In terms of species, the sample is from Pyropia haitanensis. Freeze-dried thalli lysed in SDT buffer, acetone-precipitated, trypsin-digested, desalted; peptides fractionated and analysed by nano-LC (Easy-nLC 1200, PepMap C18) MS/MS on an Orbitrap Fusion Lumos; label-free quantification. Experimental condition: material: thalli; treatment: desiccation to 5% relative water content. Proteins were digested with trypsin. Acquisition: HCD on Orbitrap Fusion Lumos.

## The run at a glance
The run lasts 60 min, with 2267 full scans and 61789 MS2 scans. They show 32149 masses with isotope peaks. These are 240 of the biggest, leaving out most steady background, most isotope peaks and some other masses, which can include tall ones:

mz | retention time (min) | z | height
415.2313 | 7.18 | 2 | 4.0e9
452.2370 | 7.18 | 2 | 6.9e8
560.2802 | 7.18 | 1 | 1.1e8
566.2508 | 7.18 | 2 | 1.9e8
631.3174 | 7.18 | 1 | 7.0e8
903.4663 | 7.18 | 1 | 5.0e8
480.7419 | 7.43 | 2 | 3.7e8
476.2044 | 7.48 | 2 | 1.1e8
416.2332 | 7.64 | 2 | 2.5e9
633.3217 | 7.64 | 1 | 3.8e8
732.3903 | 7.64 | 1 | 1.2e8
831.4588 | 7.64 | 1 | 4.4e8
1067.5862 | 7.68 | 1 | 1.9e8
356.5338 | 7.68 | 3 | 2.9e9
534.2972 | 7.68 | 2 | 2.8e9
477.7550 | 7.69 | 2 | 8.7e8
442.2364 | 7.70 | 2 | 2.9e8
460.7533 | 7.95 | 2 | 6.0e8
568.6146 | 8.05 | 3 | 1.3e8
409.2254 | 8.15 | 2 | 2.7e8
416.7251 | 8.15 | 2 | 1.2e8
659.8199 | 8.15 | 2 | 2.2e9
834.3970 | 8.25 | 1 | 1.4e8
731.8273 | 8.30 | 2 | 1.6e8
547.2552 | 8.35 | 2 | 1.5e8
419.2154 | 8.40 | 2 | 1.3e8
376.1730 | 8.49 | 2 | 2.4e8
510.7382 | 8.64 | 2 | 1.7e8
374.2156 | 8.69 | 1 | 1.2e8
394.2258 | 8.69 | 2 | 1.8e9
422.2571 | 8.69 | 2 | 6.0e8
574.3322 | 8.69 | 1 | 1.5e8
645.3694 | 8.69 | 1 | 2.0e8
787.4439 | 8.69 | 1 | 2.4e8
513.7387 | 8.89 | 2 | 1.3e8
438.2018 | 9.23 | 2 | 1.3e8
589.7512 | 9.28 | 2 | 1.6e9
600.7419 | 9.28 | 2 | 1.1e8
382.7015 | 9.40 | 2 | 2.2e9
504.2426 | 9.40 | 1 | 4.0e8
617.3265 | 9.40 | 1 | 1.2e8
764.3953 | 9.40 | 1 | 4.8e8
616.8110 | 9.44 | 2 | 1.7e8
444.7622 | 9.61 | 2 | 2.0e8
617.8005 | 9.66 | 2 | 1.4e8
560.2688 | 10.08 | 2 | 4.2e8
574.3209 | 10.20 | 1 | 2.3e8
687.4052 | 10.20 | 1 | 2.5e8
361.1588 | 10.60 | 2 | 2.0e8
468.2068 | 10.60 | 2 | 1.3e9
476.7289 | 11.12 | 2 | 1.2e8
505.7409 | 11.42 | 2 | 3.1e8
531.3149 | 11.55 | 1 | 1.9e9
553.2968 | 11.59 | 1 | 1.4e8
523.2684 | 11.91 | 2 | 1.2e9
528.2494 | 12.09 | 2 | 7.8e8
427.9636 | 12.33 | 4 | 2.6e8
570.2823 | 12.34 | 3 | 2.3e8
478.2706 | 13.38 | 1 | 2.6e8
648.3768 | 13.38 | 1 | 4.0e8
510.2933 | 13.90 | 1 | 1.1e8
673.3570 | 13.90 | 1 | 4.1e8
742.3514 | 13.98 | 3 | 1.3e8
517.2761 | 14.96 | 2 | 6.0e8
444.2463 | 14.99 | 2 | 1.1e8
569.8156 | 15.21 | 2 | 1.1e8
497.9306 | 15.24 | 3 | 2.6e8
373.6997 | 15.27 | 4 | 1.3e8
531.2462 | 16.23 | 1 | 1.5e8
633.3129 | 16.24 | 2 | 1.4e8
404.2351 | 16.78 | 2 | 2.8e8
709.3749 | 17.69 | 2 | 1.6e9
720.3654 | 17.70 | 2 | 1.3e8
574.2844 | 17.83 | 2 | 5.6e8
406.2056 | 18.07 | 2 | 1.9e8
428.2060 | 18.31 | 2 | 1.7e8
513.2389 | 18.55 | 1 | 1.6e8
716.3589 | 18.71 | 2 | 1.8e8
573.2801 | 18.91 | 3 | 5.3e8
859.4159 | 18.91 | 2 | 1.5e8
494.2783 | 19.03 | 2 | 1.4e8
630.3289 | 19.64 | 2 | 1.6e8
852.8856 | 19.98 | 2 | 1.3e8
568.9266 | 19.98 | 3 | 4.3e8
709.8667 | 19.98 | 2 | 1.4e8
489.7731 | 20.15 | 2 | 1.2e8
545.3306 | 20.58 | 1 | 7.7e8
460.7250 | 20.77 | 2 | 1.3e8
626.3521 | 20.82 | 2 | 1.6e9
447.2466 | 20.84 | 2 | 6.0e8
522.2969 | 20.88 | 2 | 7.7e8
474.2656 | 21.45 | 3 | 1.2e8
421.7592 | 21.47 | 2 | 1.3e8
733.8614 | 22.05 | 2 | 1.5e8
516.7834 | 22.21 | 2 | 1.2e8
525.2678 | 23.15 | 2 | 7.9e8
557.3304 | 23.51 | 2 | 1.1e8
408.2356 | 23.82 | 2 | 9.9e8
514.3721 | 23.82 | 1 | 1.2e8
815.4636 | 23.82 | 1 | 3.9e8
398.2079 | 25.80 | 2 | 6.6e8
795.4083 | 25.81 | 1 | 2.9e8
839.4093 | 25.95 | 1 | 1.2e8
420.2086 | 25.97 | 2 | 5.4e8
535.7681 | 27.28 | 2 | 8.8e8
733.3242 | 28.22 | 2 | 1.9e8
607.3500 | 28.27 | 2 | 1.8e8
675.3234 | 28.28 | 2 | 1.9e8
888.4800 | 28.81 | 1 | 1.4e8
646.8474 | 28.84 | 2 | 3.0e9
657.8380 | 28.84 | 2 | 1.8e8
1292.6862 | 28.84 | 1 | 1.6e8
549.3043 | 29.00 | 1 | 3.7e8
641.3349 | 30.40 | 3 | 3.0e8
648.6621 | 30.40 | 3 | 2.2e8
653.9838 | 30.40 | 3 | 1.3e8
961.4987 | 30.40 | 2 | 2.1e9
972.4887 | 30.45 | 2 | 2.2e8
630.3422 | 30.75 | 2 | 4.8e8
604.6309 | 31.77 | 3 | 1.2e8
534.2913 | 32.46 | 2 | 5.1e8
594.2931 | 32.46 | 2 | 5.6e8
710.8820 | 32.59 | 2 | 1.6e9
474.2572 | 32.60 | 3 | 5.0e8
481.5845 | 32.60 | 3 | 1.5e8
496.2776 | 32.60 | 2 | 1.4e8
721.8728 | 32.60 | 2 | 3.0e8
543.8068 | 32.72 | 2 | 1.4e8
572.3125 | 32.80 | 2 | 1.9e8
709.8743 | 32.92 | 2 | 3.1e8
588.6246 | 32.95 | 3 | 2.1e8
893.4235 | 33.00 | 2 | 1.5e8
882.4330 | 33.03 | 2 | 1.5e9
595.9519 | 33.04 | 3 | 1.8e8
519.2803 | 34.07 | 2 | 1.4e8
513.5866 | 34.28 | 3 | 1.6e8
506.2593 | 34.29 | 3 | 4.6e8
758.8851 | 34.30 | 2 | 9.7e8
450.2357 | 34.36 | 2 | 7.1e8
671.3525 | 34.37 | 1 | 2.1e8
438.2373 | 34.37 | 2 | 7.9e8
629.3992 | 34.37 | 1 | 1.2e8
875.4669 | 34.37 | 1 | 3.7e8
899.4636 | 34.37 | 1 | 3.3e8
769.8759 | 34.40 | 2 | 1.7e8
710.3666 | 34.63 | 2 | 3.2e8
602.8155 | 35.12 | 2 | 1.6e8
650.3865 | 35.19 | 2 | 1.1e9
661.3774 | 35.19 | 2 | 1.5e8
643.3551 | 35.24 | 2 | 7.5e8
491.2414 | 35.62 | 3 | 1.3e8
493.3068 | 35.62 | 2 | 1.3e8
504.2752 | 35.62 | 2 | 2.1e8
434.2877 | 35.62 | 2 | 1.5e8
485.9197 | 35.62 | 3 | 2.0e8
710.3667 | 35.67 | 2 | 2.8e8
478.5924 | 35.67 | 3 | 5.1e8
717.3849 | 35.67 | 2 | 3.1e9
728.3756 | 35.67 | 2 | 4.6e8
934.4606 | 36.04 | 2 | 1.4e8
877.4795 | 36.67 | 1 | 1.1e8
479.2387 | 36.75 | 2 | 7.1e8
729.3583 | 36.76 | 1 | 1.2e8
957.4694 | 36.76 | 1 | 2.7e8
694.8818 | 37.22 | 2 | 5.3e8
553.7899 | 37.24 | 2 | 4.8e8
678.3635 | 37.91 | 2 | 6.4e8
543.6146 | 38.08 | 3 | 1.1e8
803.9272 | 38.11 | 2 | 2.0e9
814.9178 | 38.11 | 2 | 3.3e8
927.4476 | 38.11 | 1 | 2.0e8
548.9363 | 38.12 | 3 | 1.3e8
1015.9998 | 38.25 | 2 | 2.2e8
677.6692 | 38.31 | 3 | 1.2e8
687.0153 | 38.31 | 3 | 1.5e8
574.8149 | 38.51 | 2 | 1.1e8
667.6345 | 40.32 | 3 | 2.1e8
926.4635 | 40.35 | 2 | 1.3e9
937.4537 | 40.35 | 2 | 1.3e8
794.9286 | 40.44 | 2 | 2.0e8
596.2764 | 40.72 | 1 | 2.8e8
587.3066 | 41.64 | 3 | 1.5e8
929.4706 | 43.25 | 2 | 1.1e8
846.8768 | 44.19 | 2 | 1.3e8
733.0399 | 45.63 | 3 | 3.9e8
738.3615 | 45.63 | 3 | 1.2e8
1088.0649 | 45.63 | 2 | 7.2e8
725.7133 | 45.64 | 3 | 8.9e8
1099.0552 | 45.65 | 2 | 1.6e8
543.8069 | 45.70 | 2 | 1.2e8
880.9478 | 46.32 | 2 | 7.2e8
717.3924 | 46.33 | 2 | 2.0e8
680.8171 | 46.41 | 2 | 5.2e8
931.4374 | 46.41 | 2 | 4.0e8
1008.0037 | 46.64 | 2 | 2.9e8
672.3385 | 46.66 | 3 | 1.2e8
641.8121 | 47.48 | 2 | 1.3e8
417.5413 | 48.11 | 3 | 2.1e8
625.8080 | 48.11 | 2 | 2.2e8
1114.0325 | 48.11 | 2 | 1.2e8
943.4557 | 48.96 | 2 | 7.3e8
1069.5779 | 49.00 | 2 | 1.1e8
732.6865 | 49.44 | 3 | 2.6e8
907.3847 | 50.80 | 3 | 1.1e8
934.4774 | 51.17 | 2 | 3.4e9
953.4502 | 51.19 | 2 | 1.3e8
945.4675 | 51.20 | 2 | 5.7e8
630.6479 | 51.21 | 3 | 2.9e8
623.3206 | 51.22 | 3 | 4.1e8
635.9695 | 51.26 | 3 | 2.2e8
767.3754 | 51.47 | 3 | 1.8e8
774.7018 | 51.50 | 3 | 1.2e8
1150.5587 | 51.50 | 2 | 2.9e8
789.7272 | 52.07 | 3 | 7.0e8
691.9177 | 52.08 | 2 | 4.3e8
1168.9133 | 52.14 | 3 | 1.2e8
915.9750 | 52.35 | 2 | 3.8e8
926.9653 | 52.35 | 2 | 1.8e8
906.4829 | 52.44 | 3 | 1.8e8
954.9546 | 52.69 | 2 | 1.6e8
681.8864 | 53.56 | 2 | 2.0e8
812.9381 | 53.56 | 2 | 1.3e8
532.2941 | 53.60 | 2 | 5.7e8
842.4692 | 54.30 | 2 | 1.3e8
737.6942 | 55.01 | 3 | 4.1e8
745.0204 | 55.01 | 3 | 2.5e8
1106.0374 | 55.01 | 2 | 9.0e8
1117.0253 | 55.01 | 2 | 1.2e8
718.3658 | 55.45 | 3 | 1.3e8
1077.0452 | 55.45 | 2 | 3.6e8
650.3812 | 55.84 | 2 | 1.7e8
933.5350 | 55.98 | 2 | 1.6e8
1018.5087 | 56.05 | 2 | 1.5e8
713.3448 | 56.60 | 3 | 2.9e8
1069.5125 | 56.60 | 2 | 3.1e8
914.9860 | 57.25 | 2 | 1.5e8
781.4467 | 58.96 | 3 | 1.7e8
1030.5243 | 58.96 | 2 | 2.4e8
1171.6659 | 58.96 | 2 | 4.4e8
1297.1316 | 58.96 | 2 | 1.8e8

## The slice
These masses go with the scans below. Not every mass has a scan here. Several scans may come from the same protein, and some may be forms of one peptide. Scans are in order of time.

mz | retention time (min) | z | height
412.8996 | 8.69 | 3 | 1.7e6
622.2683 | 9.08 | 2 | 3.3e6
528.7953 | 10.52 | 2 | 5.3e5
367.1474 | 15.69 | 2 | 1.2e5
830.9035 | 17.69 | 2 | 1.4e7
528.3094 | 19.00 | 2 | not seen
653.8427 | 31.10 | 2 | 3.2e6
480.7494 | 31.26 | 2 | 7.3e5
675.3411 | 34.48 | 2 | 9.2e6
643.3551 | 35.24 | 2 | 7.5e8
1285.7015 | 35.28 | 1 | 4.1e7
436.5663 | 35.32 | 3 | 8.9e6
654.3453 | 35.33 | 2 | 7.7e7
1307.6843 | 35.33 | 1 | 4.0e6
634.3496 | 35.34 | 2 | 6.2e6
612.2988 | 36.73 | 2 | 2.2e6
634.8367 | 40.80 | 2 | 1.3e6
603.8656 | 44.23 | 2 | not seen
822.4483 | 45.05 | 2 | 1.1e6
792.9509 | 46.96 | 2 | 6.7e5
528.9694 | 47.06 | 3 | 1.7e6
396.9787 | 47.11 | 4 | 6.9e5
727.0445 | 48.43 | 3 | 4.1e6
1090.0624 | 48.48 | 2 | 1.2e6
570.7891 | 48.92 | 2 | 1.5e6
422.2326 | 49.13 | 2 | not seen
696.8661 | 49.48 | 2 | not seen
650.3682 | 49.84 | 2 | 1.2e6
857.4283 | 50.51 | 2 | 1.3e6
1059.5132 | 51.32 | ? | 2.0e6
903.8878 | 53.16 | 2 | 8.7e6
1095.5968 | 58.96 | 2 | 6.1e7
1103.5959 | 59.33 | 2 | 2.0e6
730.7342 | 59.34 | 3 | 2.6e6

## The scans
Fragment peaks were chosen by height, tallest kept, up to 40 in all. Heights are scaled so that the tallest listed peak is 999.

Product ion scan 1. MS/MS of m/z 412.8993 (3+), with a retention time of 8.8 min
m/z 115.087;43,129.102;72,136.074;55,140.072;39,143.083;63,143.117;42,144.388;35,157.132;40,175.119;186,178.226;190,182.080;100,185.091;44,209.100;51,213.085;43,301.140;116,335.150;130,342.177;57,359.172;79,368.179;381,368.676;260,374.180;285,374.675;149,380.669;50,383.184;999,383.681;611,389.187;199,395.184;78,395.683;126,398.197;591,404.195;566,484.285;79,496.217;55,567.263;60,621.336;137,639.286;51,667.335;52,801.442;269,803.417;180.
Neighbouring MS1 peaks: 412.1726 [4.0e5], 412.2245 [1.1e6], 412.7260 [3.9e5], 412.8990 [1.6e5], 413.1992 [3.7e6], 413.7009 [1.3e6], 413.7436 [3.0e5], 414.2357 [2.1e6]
Proposed sequence: not identified

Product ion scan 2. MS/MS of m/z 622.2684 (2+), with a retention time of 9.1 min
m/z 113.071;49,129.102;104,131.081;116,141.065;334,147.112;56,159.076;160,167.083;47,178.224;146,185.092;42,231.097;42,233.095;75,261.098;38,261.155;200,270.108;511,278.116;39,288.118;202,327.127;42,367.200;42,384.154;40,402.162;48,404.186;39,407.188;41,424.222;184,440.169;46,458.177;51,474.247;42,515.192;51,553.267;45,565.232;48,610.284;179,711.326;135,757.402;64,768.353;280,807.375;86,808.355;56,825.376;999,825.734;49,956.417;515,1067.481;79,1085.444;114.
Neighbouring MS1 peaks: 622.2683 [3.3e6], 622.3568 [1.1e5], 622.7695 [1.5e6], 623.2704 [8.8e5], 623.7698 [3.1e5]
Proposed sequence: GTEMGGTGEYNK
Assignment confidence: 99%
Source protein: Uncharacterized protein (I4F81_003507, A0ACC3BT82, Pyropia yezoensis)
Matched peaks: 129.102 -> y1-H2O; 131.081 -> a2; 141.065 -> b2-H2O; 147.112 -> y1; 159.076 -> b2; 231.097 -> internal-TE; 261.155 -> y2; 270.108 -> b3-H2O; 278.116 -> internal-YN; 288.118 -> b3; 404.186 -> y8-H2O^2; 407.188 -> y3-NH3; 424.222 -> y3; 458.177 -> b5-H2O; 515.192 -> b6-H2O; 553.267 -> y4; 610.284 -> y5; 711.326 -> y6; 768.353 -> y7; 807.375 -> y8-H2O; 808.355 -> y8-NH3; 825.376 -> y8; 956.417 -> y9; 1085.444 -> y10

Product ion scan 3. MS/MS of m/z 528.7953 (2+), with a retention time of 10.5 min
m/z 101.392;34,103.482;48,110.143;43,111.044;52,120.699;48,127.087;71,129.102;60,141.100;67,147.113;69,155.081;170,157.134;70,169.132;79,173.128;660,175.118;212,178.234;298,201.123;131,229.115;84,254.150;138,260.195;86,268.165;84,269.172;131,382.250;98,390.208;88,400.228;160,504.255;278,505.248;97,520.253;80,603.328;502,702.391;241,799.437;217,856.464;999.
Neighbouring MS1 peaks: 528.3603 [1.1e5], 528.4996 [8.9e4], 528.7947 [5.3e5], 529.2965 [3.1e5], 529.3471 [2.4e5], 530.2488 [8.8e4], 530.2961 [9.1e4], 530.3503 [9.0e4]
Proposed sequence: TVGPVVNSQR
Assignment confidence: 99%
Source protein: Uncharacterized protein (I4F81_004900, A0ACC3BXX6, Pyropia yezoensis)
Matched peaks: 127.087 -> internal-GP-CO; 155.081 -> internal-GP; 173.128 -> a2; 175.118 -> y1; 201.123 -> b2; 254.150 -> internal-VGP; 390.208 -> y3; 400.228 -> y7^2; 504.255 -> y4; 603.328 -> y5; 702.391 -> y6; 799.437 -> y7; 856.464 -> y8

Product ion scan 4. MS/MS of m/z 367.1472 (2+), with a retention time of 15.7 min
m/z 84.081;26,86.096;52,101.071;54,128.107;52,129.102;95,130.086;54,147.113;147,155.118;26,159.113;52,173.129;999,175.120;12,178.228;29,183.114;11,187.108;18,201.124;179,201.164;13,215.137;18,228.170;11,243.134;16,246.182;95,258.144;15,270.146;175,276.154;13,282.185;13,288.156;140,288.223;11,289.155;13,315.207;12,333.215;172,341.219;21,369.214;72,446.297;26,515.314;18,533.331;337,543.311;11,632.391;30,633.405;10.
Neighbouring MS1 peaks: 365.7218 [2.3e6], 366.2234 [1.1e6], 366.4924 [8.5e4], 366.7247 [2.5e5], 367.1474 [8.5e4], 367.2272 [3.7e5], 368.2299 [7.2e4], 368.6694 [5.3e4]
Proposed sequence: no reliable match

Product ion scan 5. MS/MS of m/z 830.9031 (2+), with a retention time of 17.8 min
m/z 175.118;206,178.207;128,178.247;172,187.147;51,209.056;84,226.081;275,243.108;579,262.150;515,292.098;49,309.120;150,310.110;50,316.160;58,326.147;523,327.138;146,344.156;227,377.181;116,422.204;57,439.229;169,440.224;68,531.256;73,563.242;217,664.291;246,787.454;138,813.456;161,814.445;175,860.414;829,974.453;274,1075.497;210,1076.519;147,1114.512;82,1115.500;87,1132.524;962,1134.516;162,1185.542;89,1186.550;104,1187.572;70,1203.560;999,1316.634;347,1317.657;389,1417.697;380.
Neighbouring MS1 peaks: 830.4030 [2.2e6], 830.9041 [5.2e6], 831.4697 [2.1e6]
Proposed sequence: NETLAGTNPVTGEDSR
Assignment confidence: 90%
Source protein: Uncharacterized protein (I4F81_003525, A0ACC3BSK8, Pyropia yezoensis)
Matched peaks: 175.118 -> y1; 226.081 -> b2-H2O; 262.150 -> y2; 344.156 -> internal-AGTN; 377.181 -> y3; 422.204 -> y8-NH3^2; 563.242 -> y5; 664.291 -> y6; 860.414 -> y8; 974.453 -> y9; 1075.497 -> y10; 1114.512 -> y11-H2O; 1115.500 -> y11-NH3; 1132.524 -> y11; 1185.542 -> y12-H2O; 1186.550 -> y12-NH3; 1203.560 -> y12; 1316.634 -> y13; 1417.697 -> y14

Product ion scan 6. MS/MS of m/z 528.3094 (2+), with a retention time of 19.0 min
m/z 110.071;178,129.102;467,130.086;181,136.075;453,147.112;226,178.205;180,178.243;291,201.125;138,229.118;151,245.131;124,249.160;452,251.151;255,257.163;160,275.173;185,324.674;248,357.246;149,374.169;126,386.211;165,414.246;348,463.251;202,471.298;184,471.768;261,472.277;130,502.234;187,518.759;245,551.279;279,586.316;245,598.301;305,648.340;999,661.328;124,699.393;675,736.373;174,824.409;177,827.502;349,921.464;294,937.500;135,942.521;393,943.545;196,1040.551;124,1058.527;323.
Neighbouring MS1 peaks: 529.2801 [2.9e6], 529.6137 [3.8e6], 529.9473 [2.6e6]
Proposed sequence: IDKLDNPLK
Assignment confidence: 99%
Source protein: Uncharacterized protein (I4F81_010392, A0ACC3CCR9, Pyropia yezoensis)
Matched peaks: 129.102 -> y1-H2O; 130.086 -> y1-NH3; 147.112 -> y1; 201.125 -> a2; 229.118 -> b2; 357.246 -> y3; 414.246 -> y7^2; 463.251 -> y8-NH3^2; 471.298 -> y4; 471.768 -> y8^2; 586.316 -> y5; 699.393 -> y6; 827.502 -> y7; 942.521 -> y8

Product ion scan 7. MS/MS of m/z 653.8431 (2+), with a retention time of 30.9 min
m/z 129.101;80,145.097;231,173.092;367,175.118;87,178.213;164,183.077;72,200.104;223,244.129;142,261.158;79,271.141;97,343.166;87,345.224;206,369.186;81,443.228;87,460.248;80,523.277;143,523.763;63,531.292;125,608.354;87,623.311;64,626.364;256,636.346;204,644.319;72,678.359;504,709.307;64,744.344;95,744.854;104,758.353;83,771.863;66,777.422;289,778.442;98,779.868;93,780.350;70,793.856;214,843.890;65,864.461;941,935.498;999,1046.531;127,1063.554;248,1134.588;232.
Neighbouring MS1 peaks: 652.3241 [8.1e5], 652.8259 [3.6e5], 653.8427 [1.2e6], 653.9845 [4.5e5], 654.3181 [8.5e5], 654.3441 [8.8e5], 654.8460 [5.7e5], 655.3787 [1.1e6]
Proposed sequence: no peptide assigned

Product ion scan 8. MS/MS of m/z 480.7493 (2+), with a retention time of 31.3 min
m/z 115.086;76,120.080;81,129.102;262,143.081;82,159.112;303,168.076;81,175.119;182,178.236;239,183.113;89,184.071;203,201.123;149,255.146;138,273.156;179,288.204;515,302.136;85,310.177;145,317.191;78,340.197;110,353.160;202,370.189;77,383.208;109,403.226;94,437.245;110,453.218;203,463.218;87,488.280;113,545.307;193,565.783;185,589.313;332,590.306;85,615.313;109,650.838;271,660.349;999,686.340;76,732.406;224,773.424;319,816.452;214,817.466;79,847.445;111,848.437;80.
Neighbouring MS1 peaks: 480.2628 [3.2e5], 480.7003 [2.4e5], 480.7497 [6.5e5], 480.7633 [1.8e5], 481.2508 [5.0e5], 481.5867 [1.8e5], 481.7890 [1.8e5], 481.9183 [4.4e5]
Proposed sequence: GSGVAWDLR
Assignment confidence: 99%
Source protein: Uncharacterized protein (I4F81_003593, A0ACC3BT12, Pyropia yezoensis)
Matched peaks: 175.119 -> y1; 184.071 -> b3-H2O; 288.204 -> y2; 403.226 -> y3; 589.313 -> y4; 660.349 -> y5; 816.452 -> y7

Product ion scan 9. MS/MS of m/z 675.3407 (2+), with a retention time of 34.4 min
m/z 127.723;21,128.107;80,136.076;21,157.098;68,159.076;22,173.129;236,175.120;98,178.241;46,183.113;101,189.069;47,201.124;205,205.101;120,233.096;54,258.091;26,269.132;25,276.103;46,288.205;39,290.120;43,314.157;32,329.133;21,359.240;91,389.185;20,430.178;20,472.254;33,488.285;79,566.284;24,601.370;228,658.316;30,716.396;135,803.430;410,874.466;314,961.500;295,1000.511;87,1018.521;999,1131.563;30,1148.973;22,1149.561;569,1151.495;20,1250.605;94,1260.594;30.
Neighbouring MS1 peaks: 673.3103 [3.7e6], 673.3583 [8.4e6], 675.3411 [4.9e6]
Proposed sequence: VTMGSASDLEALR
Assignment confidence: 99%
Source protein: Uncharacterized protein (I4F81_010392, A0ACC3CCR9, Pyropia yezoensis)
Matched peaks: 159.076 -> internal-SA; 173.129 -> a2; 175.120 -> y1; 183.113 -> b2-H2O; 189.069 -> internal-MG; 201.124 -> b2; 205.101 -> internal-TM-CO; 233.096 -> internal-TM; 258.091 -> internal-MGS-H2O; 276.103 -> internal-MGS; 288.205 -> y2; 290.120 -> internal-TMG; 314.157 -> b3-H2O; 359.240 -> y3; 389.185 -> b4; 488.285 -> y4; 566.284 -> y11-H2O^2; 601.370 -> y5; 716.396 -> y6; 803.430 -> y7; 874.466 -> y8; 961.500 -> y9; 1000.511 -> y10-H2O; 1018.521 -> y10; 1149.561 -> y11; 1250.605 -> y12

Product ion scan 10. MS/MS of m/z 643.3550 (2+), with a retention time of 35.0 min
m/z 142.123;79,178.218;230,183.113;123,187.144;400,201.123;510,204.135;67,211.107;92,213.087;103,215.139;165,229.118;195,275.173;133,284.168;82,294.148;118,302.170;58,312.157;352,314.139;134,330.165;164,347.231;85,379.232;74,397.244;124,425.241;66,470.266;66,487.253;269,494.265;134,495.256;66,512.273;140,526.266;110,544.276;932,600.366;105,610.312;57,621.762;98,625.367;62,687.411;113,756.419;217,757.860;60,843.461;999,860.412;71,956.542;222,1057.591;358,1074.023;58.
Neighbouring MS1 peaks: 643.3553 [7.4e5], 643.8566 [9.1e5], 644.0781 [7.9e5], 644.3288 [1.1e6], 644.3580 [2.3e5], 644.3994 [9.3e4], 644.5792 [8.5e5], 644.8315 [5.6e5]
Proposed sequence: EVTISLVGPDAGK
Assignment confidence: 99%
Source protein: Allophycocyanin beta chain (apcB, P59857, Pyropia yezoensis)
Matched peaks: 187.144 -> internal-TI-CO; 201.123 -> a2; 204.135 -> y2; 211.107 -> b2-H2O; 213.087 -> internal-PD; 215.139 -> internal-TI; 229.118 -> b2; 275.173 -> y3; 302.170 -> a3; 312.157 -> b3-H2O; 330.165 -> b3; 425.241 -> b4-H2O; 470.266 -> y10-NH3^2; 487.253 -> y5; 512.273 -> b5-H2O; 526.266 -> y6-H2O; 544.276 -> y6; 625.367 -> b6-H2O; 756.419 -> y8; 843.461 -> y9; 956.542 -> y10; 1057.591 -> y11

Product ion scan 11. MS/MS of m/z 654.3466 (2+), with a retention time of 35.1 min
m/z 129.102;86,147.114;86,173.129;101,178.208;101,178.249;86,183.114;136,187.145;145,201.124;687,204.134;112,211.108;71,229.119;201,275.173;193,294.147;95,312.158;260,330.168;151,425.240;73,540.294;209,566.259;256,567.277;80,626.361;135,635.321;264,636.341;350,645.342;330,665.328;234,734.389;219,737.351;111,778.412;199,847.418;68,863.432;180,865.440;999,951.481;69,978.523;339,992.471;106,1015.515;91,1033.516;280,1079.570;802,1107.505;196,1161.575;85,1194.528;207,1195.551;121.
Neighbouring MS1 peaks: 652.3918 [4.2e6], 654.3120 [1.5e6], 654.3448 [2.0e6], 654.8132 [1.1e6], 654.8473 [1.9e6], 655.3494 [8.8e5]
Relative to scan 10, this peptide measures about 21.98 Da heavier. The peaks in common include that scan's b2, b3, y2 and y3. Moved by the same mass: scan 10's y6 to 566.259, y8 to 778.412, y9 to 865.440, y10 to 978.523, y11 to 1079.570.
Proposed sequence: EVTISLVGPDAGK with a sodium ion in place of a proton (+21.982 Da); the site is not settled
Assignment confidence: 90%
Source protein: Allophycocyanin beta chain (apcB, P59857, Pyropia yezoensis)
Matched peaks: 129.102 -> y1-H2O; 147.114 -> y1; 201.124 -> a2; 204.134 -> y2; 211.108 -> b2-H2O; 229.119 -> b2; 275.173 -> y3; 312.158 -> b3-H2O; 330.168 -> b3; 425.240 -> b4-H2O; 540.294 -> y11^2; 566.259 -> y6; 645.342 -> precursor-H2O^2; 665.328 -> y7; 778.412 -> y8; 847.418 -> y9-H2O; 865.440 -> y9; 978.523 -> y10; 1015.515 -> b10-H2O; 1033.516 -> b10; 1079.570 -> y11; 1161.575 -> b12

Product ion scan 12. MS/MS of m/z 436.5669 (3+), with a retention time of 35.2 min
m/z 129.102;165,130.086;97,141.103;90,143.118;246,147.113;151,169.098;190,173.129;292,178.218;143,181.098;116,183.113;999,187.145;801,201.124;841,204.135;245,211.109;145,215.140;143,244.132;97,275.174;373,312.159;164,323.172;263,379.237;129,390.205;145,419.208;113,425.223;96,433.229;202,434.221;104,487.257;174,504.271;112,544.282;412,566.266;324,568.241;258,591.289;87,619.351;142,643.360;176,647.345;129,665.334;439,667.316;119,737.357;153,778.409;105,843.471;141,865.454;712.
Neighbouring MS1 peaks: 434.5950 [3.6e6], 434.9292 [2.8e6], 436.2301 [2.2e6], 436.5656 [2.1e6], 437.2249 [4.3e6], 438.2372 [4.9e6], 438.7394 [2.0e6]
The same neutral mass and time as scan 11, whose y2, y3, y6, y7, y8 and y9 are here too. So this is probably the same peptide, although on its own this scan gives no match.
Proposed sequence: unknown

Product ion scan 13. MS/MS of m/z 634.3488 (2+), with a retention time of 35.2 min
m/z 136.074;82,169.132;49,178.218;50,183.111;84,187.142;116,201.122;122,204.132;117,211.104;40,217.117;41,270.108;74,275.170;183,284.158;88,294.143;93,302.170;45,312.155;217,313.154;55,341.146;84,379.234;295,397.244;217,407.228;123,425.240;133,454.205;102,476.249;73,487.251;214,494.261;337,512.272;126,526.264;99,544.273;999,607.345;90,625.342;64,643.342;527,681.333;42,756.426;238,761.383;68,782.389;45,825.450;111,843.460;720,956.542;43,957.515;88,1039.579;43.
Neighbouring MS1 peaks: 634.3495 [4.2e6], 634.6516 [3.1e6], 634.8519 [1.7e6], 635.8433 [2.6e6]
Compared with scan 10, this peptide measures about 18.01 Da lighter. The peaks in common include scan 10's y2, y3, y5, y6, y8, y9 and y10. Moved by the same mass: that scan's b3 to 312.155, y11 to 1039.579.
Proposed sequence: EVT(-h2o)ISLVGPDAGK
Assignment confidence: 80%
Next best: E(-h2o)VTISLVGPDAGK 5%
The peaks do not settle the modification site.
Source protein: Allophycocyanin beta chain (apcB, P59857, Pyropia yezoensis)
Matched peaks (first sequence): 183.111 -> internal-VT(-h2o); 201.122 -> a2; 204.132 -> y2; 270.108 -> internal-GPD; 275.170 -> y3; 284.158 -> a3; 294.143 -> b3-H2O; 312.155 -> b3; 341.146 -> internal-GPDA; 397.244 -> a4; 407.228 -> b4-H2O; 425.240 -> b4; 487.251 -> y5; 494.261 -> b5-H2O; 512.272 -> b5; 526.264 -> y6-H2O; 544.273 -> y6; 607.345 -> b6-H2O; 625.342 -> precursor-H2O^2; 643.342 -> y7; 756.426 -> y8; 825.450 -> y9-H2O; 843.460 -> y9; 956.542 -> y10; 1039.579 -> y11

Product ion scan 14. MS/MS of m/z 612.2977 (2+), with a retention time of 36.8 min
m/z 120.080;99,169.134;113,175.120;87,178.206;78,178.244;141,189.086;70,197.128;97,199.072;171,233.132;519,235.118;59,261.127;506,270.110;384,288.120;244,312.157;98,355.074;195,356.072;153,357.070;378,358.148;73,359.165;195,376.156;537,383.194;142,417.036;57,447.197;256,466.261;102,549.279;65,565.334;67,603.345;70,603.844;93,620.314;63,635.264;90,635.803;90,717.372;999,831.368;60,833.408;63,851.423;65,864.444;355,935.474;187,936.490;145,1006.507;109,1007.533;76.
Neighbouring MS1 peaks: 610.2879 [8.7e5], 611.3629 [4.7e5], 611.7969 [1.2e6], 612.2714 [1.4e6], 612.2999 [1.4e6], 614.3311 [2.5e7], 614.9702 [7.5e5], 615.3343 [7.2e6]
Proposed sequence: DTAAFPASWTR selected as M+1
Assignment confidence: 99%
Source protein: Uncharacterized protein (I4F81_010392, A0ACC3CCR9, Pyropia yezoensis)
Matched peaks: 120.080 -> imm F; 175.120 -> y1; 189.086 -> a2; 199.072 -> b2-H2O; 270.110 -> b3-H2O; 288.120 -> b3; 549.279 -> y4; 620.314 -> y5; 717.372 -> y6; 864.444 -> y7; 935.474 -> y8; 1006.507 -> y9

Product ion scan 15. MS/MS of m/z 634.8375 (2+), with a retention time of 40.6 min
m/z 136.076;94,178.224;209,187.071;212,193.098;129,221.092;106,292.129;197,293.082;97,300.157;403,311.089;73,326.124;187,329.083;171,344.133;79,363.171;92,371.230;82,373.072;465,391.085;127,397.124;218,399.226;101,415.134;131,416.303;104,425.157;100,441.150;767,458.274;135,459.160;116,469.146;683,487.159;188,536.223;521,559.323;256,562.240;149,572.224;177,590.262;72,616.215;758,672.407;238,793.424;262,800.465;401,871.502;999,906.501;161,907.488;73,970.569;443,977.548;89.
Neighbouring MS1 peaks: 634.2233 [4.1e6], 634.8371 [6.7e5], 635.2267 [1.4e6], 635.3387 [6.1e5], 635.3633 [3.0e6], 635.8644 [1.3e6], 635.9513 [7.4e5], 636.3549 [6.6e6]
Proposed sequence: GYAAIFDDLRK
Assignment confidence: 60%
Source protein: Uncharacterized protein (I4F81_010392, A0ACC3CCR9, Pyropia yezoensis), if the peptide is right
Matched peaks: 136.076 -> imm Y; 193.098 -> a2; 221.092 -> b2; 292.129 -> b3; 363.171 -> b4; 416.303 -> y3; 793.424 -> y6; 906.501 -> y7; 977.548 -> y8

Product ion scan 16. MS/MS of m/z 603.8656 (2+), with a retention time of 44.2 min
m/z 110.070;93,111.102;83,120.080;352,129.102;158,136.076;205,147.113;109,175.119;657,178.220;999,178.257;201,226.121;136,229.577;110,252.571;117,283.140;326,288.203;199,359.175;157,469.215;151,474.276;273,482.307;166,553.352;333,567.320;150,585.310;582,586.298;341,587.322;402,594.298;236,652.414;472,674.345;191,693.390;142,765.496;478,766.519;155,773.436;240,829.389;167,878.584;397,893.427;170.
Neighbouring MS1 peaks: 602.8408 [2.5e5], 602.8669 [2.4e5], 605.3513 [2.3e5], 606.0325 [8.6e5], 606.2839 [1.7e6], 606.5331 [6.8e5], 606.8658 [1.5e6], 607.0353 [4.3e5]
Proposed sequence: GDGVILVAPPLR
Assignment confidence: 99%
Source protein: Uncharacterized protein (I4F81_002863, A0ACC3BRG6, Pyropia yezoensis)
Matched peaks: 175.119 -> y1; 288.203 -> y2; 482.307 -> y4; 553.352 -> y5; 652.414 -> y6; 765.496 -> y7; 878.584 -> y8

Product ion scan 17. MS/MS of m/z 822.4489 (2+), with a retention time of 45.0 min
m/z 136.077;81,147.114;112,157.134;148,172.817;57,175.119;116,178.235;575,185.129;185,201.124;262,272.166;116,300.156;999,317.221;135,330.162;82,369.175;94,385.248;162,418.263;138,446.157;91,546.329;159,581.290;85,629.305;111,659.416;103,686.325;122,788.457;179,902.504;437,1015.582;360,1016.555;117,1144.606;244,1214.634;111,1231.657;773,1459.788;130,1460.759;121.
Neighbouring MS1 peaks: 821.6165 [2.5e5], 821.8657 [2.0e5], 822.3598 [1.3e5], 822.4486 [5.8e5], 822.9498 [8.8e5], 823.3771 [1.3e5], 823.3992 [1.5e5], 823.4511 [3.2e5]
Proposed sequence: IADISELNEIQTAVK
Assignment confidence: 99%
Source protein: Pyruvate dehydrogenase E1 component subunit alpha (odpA, M9PQP1, Pyropia haitanensis)
Matched peaks: 147.114 -> y1; 157.134 -> a2; 185.129 -> b2; 201.124 -> internal-IS; 272.166 -> a3; 300.156 -> b3; 317.221 -> y3; 418.263 -> y4; 546.329 -> y5; 629.305 -> b6; 659.416 -> y6; 788.457 -> y7; 902.504 -> y8; 1015.582 -> y9; 1144.606 -> y10; 1214.634 -> y11-NH3; 1231.657 -> y11; 1459.788 -> y13

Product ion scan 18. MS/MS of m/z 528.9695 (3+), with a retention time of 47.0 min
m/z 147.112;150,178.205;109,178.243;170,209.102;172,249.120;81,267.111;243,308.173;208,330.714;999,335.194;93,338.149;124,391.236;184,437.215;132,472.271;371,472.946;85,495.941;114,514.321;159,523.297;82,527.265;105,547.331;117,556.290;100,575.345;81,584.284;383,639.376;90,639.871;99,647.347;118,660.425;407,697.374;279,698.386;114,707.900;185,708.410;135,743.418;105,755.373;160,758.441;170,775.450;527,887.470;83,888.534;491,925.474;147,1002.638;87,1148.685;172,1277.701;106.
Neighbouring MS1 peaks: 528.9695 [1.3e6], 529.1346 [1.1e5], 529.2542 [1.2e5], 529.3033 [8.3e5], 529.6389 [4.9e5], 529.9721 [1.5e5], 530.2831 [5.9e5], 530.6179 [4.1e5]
Proposed sequence: VAHEFILDLRPFK
Assignment confidence: 99%
Source protein: Uncharacterized protein (I4F81_010392, A0ACC3CCR9, Pyropia yezoensis)
Matched peaks: 147.112 -> y1; 209.102 -> internal-AH; 267.111 -> internal-HE; 308.173 -> b3; 330.714 -> y5^2; 338.149 -> internal-AHE; 391.236 -> y3; 437.215 -> b4; 472.271 -> y11^3; 523.297 -> precursor-NH3^3; 527.265 -> internal-HEFI; 547.331 -> y4; 556.290 -> a5; 584.284 -> b5; 639.376 -> y10^2; 660.425 -> y5; 697.374 -> b6; 707.900 -> y11^2; 743.418 -> y12^2; 775.450 -> y6; 888.534 -> y7; 925.474 -> b8; 1148.685 -> y9

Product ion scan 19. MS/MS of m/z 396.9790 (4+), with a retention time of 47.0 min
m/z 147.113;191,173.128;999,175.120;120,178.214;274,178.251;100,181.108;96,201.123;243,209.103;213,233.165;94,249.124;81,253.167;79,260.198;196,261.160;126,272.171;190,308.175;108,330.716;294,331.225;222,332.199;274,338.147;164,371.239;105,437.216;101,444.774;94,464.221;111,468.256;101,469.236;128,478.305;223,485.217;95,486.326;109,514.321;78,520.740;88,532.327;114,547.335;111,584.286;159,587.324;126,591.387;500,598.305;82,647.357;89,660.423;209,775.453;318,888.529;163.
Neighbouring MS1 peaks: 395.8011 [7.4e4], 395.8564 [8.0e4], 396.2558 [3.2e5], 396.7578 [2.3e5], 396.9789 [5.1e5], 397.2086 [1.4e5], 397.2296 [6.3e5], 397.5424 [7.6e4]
The same neutral mass as scan 18, at another charge and at about the same time. Recurring here: that scan's b4, b5, y1, y4, y5, y5^2, y6 and y7.
Proposed sequence: VAHEFILDLRPFK
Assignment confidence: 99%
Source protein: Uncharacterized protein (I4F81_010392, A0ACC3CCR9, Pyropia yezoensis)
Matched peaks: 147.113 -> y1; 308.175 -> b3; 330.716 -> y5^2; 338.147 -> internal-AHE; 437.216 -> b4; 444.774 -> y7^2; 485.217 -> internal-AHEF; 547.335 -> y4; 584.286 -> b5; 660.423 -> y5; 775.453 -> y6; 888.529 -> y7

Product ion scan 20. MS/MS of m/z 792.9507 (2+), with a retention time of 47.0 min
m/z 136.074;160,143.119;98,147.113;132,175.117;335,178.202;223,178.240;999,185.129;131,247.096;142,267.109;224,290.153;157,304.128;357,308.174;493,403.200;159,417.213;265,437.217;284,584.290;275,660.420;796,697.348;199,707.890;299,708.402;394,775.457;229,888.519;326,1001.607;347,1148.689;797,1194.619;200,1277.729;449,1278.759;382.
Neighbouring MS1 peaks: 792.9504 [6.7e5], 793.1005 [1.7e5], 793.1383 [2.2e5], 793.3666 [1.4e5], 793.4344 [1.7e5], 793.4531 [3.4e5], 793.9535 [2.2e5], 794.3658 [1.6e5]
The same neutral mass as scan 19, in a different charge state and at about the same time. Recurring here: scan 19's b3, b4, b5, y1, y5, y6 and y7.
Proposed sequence: VAHEFILDLRPFK
Assignment confidence: 99%
Source protein: Uncharacterized protein (I4F81_010392, A0ACC3CCR9, Pyropia yezoensis)
Matched peaks: 143.119 -> a2; 147.113 -> y1; 267.109 -> internal-HE; 308.174 -> b3; 437.217 -> b4; 584.290 -> b5; 660.420 -> y5; 707.890 -> y11^2; 775.457 -> y6; 888.519 -> y7; 1001.607 -> y8; 1148.689 -> y9; 1277.729 -> y10

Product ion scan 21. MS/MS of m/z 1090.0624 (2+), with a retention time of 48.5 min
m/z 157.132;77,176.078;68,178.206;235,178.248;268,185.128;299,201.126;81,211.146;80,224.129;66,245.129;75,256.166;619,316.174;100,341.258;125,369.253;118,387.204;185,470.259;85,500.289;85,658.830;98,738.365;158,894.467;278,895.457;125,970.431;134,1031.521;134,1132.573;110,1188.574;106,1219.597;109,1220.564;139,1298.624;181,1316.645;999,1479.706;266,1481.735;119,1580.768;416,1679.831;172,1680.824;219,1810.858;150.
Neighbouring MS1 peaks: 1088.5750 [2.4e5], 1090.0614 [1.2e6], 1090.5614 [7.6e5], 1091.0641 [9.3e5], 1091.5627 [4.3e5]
Proposed sequence: LAALMVTYPSTHGVFEDSIK
Assignment confidence: 99%
Source protein: Uncharacterized protein (I4F81_010392, A0ACC3CCR9, Pyropia yezoensis)
Matched peaks: 157.132 -> a2; 185.128 -> b2; 201.126 -> internal-VT; 256.166 -> b3; 341.258 -> a4; 369.253 -> b4; 387.204 -> internal-AALM; 500.289 -> b5; 658.830 -> y12^2; 738.365 -> y6; 894.467 -> y8; 1031.521 -> y9; 1132.573 -> y10; 1219.597 -> y11; 1298.624 -> y12-H2O; 1316.645 -> y12; 1479.706 -> y13; 1580.768 -> y14; 1679.831 -> y15; 1680.824 -> y15+i; 1810.858 -> y16

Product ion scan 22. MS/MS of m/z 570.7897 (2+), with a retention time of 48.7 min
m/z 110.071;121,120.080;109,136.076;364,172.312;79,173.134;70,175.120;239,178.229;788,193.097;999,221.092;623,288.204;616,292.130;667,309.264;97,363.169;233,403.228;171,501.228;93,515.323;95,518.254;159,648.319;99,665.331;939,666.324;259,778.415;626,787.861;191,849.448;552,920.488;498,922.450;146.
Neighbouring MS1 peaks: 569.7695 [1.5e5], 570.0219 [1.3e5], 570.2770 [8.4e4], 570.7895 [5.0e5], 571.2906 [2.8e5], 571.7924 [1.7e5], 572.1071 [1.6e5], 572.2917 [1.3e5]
Proposed sequence: GYAAIFDDLR
Assignment confidence: 99%
Source protein: Uncharacterized protein (I4F81_010392, A0ACC3CCR9, Pyropia yezoensis)
Matched peaks: 120.080 -> imm F; 136.076 -> imm Y; 175.120 -> y1; 193.097 -> a2; 221.092 -> b2; 288.204 -> y2; 292.130 -> b3; 363.169 -> b4; 403.228 -> y3; 501.228 -> y4-NH3; 518.254 -> y4; 665.331 -> y5; 778.415 -> y6; 849.448 -> y7; 920.488 -> y8

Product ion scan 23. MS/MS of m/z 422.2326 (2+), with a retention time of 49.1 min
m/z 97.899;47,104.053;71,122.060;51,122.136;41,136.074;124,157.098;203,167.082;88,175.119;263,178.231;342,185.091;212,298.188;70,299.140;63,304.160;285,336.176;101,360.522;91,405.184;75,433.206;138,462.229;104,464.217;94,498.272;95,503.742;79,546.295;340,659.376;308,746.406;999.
Proposed sequence: PSILEER
Assignment confidence: 99%
Source protein: Allophycocyanin beta chain (apcB, P59857, Pyropia yezoensis)
Matched peaks: 157.098 -> a2; 167.082 -> b2-H2O; 175.119 -> y1; 185.091 -> b2; 304.160 -> y2; 433.206 -> y3; 546.295 -> y4; 659.376 -> y5; 746.406 -> y6

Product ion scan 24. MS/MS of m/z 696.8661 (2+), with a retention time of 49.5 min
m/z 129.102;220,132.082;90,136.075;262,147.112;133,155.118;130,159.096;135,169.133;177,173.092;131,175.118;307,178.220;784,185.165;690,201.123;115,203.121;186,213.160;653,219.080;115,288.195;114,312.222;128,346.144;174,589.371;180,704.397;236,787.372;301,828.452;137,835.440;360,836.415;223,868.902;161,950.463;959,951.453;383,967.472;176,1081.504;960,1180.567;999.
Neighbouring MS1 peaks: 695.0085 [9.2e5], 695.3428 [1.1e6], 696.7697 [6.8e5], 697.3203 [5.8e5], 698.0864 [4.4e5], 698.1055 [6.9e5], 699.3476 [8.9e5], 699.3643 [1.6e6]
Proposed sequence: LVVMDMDSTLIR
Assignment confidence: 99%
Source protein: Uncharacterized protein (I4F81_004900, A0ACC3BXX6, Pyropia yezoensis)
Matched peaks: 175.118 -> y1; 185.165 -> a2; 213.160 -> b2; 312.222 -> b3; 346.144 -> internal-VMD; 589.371 -> y5; 704.397 -> y6; 835.440 -> y7; 950.463 -> y8; 1081.504 -> y9; 1180.567 -> y10

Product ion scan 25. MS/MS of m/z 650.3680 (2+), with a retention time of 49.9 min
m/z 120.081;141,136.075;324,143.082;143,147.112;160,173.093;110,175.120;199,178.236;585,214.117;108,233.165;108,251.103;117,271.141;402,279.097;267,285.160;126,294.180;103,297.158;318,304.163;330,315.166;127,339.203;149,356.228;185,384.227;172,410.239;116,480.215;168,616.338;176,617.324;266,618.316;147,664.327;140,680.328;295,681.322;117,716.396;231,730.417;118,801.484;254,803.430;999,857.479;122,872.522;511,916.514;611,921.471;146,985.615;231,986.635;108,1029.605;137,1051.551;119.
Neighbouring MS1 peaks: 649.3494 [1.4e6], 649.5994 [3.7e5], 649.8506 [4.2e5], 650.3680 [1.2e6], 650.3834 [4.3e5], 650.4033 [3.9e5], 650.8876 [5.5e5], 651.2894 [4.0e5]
Proposed sequence: VGNLISVVVDER
Assignment confidence: 99%
Source protein: Uncharacterized protein (I4F81_004624, A0ACC3BWQ5, Pyropia yezoensis)
Matched peaks: 175.120 -> y1; 271.141 -> b3; 304.163 -> y2; 356.228 -> a4; 384.227 -> b4; 617.324 -> y5; 716.396 -> y6; 803.430 -> y7; 916.514 -> y8; 1029.605 -> y9

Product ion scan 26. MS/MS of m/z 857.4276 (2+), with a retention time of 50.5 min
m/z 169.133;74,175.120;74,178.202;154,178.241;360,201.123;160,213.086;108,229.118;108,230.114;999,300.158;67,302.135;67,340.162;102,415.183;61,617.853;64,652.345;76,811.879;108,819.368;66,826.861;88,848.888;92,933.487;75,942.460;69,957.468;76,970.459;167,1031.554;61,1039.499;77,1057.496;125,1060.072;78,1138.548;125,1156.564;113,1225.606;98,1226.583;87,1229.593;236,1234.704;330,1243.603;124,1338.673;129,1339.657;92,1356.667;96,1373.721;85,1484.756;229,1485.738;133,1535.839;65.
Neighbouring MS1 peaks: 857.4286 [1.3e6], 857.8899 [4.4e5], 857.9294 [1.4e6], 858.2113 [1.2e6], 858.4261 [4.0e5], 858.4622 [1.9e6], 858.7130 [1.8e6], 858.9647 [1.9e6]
Proposed sequence: DLADITGFHSVSLQPN
Assignment confidence: 99%
Source protein: Uncharacterized protein (I4F81_010392, A0ACC3CCR9, Pyropia yezoensis)
Matched peaks: 201.123 -> a2; 213.086 -> y2-NH3; 229.118 -> b2; 230.114 -> y2; 300.158 -> b3; 340.162 -> y3-H2O; 415.183 -> b4; 970.459 -> b9; 1039.499 -> b10-H2O; 1057.496 -> b10; 1138.548 -> b11-H2O; 1156.564 -> b11; 1243.603 -> b12; 1338.673 -> b13-H2O; 1356.667 -> b13; 1484.756 -> b14; 1485.738 -> y14

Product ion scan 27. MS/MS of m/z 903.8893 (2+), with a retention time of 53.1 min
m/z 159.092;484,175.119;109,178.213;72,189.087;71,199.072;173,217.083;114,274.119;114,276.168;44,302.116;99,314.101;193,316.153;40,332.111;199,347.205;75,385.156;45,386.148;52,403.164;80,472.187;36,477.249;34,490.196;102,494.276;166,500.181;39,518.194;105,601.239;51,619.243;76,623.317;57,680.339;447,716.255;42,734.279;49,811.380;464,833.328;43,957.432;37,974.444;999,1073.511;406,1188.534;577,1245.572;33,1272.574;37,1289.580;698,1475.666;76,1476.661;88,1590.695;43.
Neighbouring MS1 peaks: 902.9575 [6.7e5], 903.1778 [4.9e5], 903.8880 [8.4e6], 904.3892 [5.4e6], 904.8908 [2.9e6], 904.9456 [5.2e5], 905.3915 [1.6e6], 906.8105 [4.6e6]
Proposed sequence: DTDWTDVYMGEFATR
Assignment confidence: 99%
Source protein: Uncharacterized protein (I4F81_003525, A0ACC3BSK8, Pyropia yezoensis)
Matched peaks: 159.092 -> imm W; 175.119 -> y1; 189.087 -> a2; 199.072 -> b2-H2O; 217.083 -> b2; 274.119 -> internal-DW-CO; 276.168 -> y2; 302.116 -> internal-DW; 314.101 -> b3-H2O; 316.153 -> internal-TDV; 332.111 -> b3; 347.205 -> y3; 403.164 -> internal-TDW; 477.249 -> y4-NH3; 490.196 -> a4; 494.276 -> y4; 500.181 -> b4-H2O; 518.194 -> b4; 619.243 -> b5; 623.317 -> y5; 680.339 -> y6; 716.255 -> b6-H2O; 811.380 -> y7; 833.328 -> b7; 974.444 -> y8; 1073.511 -> y9; 1188.534 -> y10; 1289.580 -> y11; 1475.666 -> y12; 1476.661 -> y12+i; 1590.695 -> y13

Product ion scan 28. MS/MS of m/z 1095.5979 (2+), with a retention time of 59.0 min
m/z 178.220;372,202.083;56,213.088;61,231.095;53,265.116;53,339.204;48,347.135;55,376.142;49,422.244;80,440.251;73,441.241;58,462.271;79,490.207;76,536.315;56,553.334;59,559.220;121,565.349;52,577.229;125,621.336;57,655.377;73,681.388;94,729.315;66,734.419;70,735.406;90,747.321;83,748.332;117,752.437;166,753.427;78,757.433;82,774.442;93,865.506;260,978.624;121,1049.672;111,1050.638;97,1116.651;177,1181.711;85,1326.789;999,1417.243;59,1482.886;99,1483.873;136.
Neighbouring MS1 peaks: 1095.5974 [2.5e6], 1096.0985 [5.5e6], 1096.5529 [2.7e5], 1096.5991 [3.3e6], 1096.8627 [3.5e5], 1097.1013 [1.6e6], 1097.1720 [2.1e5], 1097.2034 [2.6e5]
Proposed sequence: ETYNSLGVPIGATIQAILAMK
Assignment confidence: 90%
Source protein: Allophycocyanin beta chain (apcB, P59857, Pyropia yezoensis)
Matched peaks: 202.083 -> internal-NS; 213.088 -> b2-H2O; 231.095 -> b2; 265.116 -> internal-TY; 339.204 -> internal-PIGA; 440.251 -> internal-PIGAT; 462.271 -> y4; 553.334 -> internal-PIGATI; 577.229 -> b5-H2O; 655.377 -> y13-NH3^2; 747.321 -> b7-H2O; 757.433 -> y7-NH3; 774.442 -> y7; 1116.651 -> y11; 1326.789 -> y13; 1482.886 -> y15

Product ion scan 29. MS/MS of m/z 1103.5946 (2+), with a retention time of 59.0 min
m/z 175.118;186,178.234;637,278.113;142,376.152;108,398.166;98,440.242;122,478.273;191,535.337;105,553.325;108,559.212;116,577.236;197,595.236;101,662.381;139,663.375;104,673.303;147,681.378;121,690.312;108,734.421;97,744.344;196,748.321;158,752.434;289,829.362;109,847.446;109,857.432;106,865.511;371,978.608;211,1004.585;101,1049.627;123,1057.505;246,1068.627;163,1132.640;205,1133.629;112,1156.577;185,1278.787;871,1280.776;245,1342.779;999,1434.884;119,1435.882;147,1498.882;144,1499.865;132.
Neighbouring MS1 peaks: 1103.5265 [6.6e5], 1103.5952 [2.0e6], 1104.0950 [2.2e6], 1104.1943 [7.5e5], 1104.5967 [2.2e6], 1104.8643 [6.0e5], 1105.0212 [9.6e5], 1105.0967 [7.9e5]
Compared with scan 28, the neutral mass is about 15.99 Da heavier. Shifted by that mass: scan 28's y4 to 478.273, y11 to 1132.640, y13 to 1342.779, y15 to 1498.882.
Proposed sequence: ETYNSLGVPIGATIQAILAM(ox)K
Assignment confidence: 90%
Source protein: Allophycocyanin beta chain (apcB, P59857, Pyropia yezoensis)
Matched peaks: 376.152 -> b3-H2O; 478.273 -> y4; 595.236 -> b5; 663.375 -> y13-NH3^2; 690.312 -> b6-H2O; 748.321 -> b7-NH3; 1004.585 -> y9; 1132.640 -> y11; 1278.787 -> y13-CH4SO; 1342.779 -> y13; 1498.882 -> y15

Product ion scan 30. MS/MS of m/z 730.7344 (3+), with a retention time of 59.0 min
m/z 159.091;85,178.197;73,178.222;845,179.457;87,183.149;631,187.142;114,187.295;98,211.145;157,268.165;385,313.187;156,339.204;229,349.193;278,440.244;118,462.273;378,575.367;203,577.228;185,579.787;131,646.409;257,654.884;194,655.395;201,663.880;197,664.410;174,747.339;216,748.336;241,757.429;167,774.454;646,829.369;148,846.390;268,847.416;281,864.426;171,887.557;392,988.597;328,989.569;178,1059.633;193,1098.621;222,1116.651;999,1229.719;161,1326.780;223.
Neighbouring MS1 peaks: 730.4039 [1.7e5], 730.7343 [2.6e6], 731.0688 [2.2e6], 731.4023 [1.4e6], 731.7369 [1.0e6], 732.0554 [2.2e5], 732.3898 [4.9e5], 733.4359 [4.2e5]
Same neutral mass as scan 28, in a different charge state and at about the same time. The peaks in common include that scan's y4, y7, y11 and y13.
Proposed sequence: ETYNSLGVPIGATIQAILAMK
Assignment confidence: 90%
Source protein: Allophycocyanin beta chain (apcB, P59857, Pyropia yezoensis)
Matched peaks: 183.149 -> internal-PI-CO; 211.145 -> internal-PI; 268.165 -> internal-PIG; 313.187 -> internal-IQA; 339.204 -> internal-PIGA; 349.193 -> y3; 462.273 -> y4; 575.367 -> y5; 577.228 -> b5-H2O; 646.409 -> y6; 654.884 -> y13-H2O^2; 655.395 -> y13-NH3^2; 747.339 -> b7-H2O; 757.429 -> y7-NH3; 774.454 -> y7; 846.390 -> b8-H2O; 864.426 -> b8; 887.557 -> y8; 988.597 -> y9; 1059.633 -> y10; 1098.621 -> y11-H2O; 1116.651 -> y11; 1229.719 -> y12; 1326.780 -> y13

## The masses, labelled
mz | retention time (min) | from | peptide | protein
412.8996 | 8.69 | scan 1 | unknown | -
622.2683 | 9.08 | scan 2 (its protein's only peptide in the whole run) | GTEMGGTGEYNK | Uncharacterized protein (A0ACC3BT82) (rests on one peptide)
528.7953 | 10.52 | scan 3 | TVGPVVNSQR | Uncharacterized protein (A0ACC3BXX6)
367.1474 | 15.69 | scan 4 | unknown | -
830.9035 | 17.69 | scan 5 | NETLAGTNPVTGEDSR | Uncharacterized protein (A0ACC3BSK8)
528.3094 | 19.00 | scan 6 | IDKLDNPLK | Uncharacterized protein (A0ACC3CCR9)
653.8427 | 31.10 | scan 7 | unknown | -
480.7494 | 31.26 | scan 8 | GSGVAWDLR | Uncharacterized protein (A0ACC3BT12)
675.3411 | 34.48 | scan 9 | VTMGSASDLEALR | Uncharacterized protein (A0ACC3CCR9)
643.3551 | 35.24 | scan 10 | EVTISLVGPDAGK | apcB
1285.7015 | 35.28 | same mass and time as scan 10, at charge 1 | EVTISLVGPDAGK | apcB
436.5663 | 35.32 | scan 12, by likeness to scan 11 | EVTISLVGPDAGK with a sodium ion in place of a proton (+21.982 Da) (unlocalised) | apcB
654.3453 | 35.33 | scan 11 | EVTISLVGPDAGK with a sodium ion in place of a proton (+21.982 Da) (unlocalised) | apcB
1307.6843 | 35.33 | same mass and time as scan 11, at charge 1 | EVTISLVGPDAGK plus a sodium ion in place of a proton (+21.982 Da), site not determined | apcB
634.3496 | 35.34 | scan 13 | EVT(-h2o)ISLVGPDAGK (site uncertain) | apcB
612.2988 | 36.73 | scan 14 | DTAAFPASWTR selected as M+1 | Uncharacterized protein (A0ACC3CCR9)
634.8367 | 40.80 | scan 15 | GYAAIFDDLRK (uncertain) | Uncharacterized protein (A0ACC3CCR9), if the peptide is right
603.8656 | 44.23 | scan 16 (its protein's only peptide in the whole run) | GDGVILVAPPLR | Uncharacterized protein (A0ACC3BRG6) (rests on one peptide)
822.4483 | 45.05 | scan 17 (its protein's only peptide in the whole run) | IADISELNEIQTAVK | odpA (rests on one peptide)
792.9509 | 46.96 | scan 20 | VAHEFILDLRPFK | Uncharacterized protein (A0ACC3CCR9)
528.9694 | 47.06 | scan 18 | VAHEFILDLRPFK | Uncharacterized protein (A0ACC3CCR9)
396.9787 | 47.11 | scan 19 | VAHEFILDLRPFK | Uncharacterized protein (A0ACC3CCR9)
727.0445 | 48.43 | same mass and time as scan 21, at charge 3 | LAALMVTYPSTHGVFEDSIK | Uncharacterized protein (A0ACC3CCR9)
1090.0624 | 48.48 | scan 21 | LAALMVTYPSTHGVFEDSIK | Uncharacterized protein (A0ACC3CCR9)
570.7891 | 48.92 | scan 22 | GYAAIFDDLR | Uncharacterized protein (A0ACC3CCR9)
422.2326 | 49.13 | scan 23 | PSILEER | apcB
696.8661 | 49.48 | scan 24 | LVVMDMDSTLIR | Uncharacterized protein (A0ACC3BXX6)
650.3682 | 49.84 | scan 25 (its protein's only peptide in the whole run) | VGNLISVVVDER | Uncharacterized protein (A0ACC3BWQ5) (rests on one peptide)
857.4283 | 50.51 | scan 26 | DLADITGFHSVSLQPN | Uncharacterized protein (A0ACC3CCR9)
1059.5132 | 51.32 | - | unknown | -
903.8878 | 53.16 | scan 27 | DTDWTDVYMGEFATR | Uncharacterized protein (A0ACC3BSK8)
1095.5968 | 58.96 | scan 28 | ETYNSLGVPIGATIQAILAMK | apcB
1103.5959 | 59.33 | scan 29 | ETYNSLGVPIGATIQAILAM(ox)K | apcB
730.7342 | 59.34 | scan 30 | ETYNSLGVPIGATIQAILAMK | apcB

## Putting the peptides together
- Scans 3 and 24: 2 peptides of Uncharacterized protein (I4F81_004900, A0ACC3BXX6, Pyropia yezoensis). These scans cover residues 335-346 and 464-473 of its 592 residues.
- Scans 5 and 27: 2 peptides of Uncharacterized protein (I4F81_003525, A0ACC3BSK8, Pyropia yezoensis). These scans cover residues 188-202 and 207-222 of its 228 residues.
- Scans 6, 9, 14, 18, 19, 20, 21, 22 and 26: 7 peptides of Uncharacterized protein (I4F81_010392, A0ACC3CCR9, Pyropia yezoensis). These scans cover residues 419-431, 579-588, 590-605, 681-700, 854-866, 933-941 and 962-972 of its 1012 residues. Scan 15 may belong here too.
- Scans 10, 11, 13, 23, 28, 29 and 30: 3 peptides of Allophycocyanin beta chain (apcB, P59857, Pyropia yezoensis). These scans cover residues 101-107 and 114-147 of its 161 residues.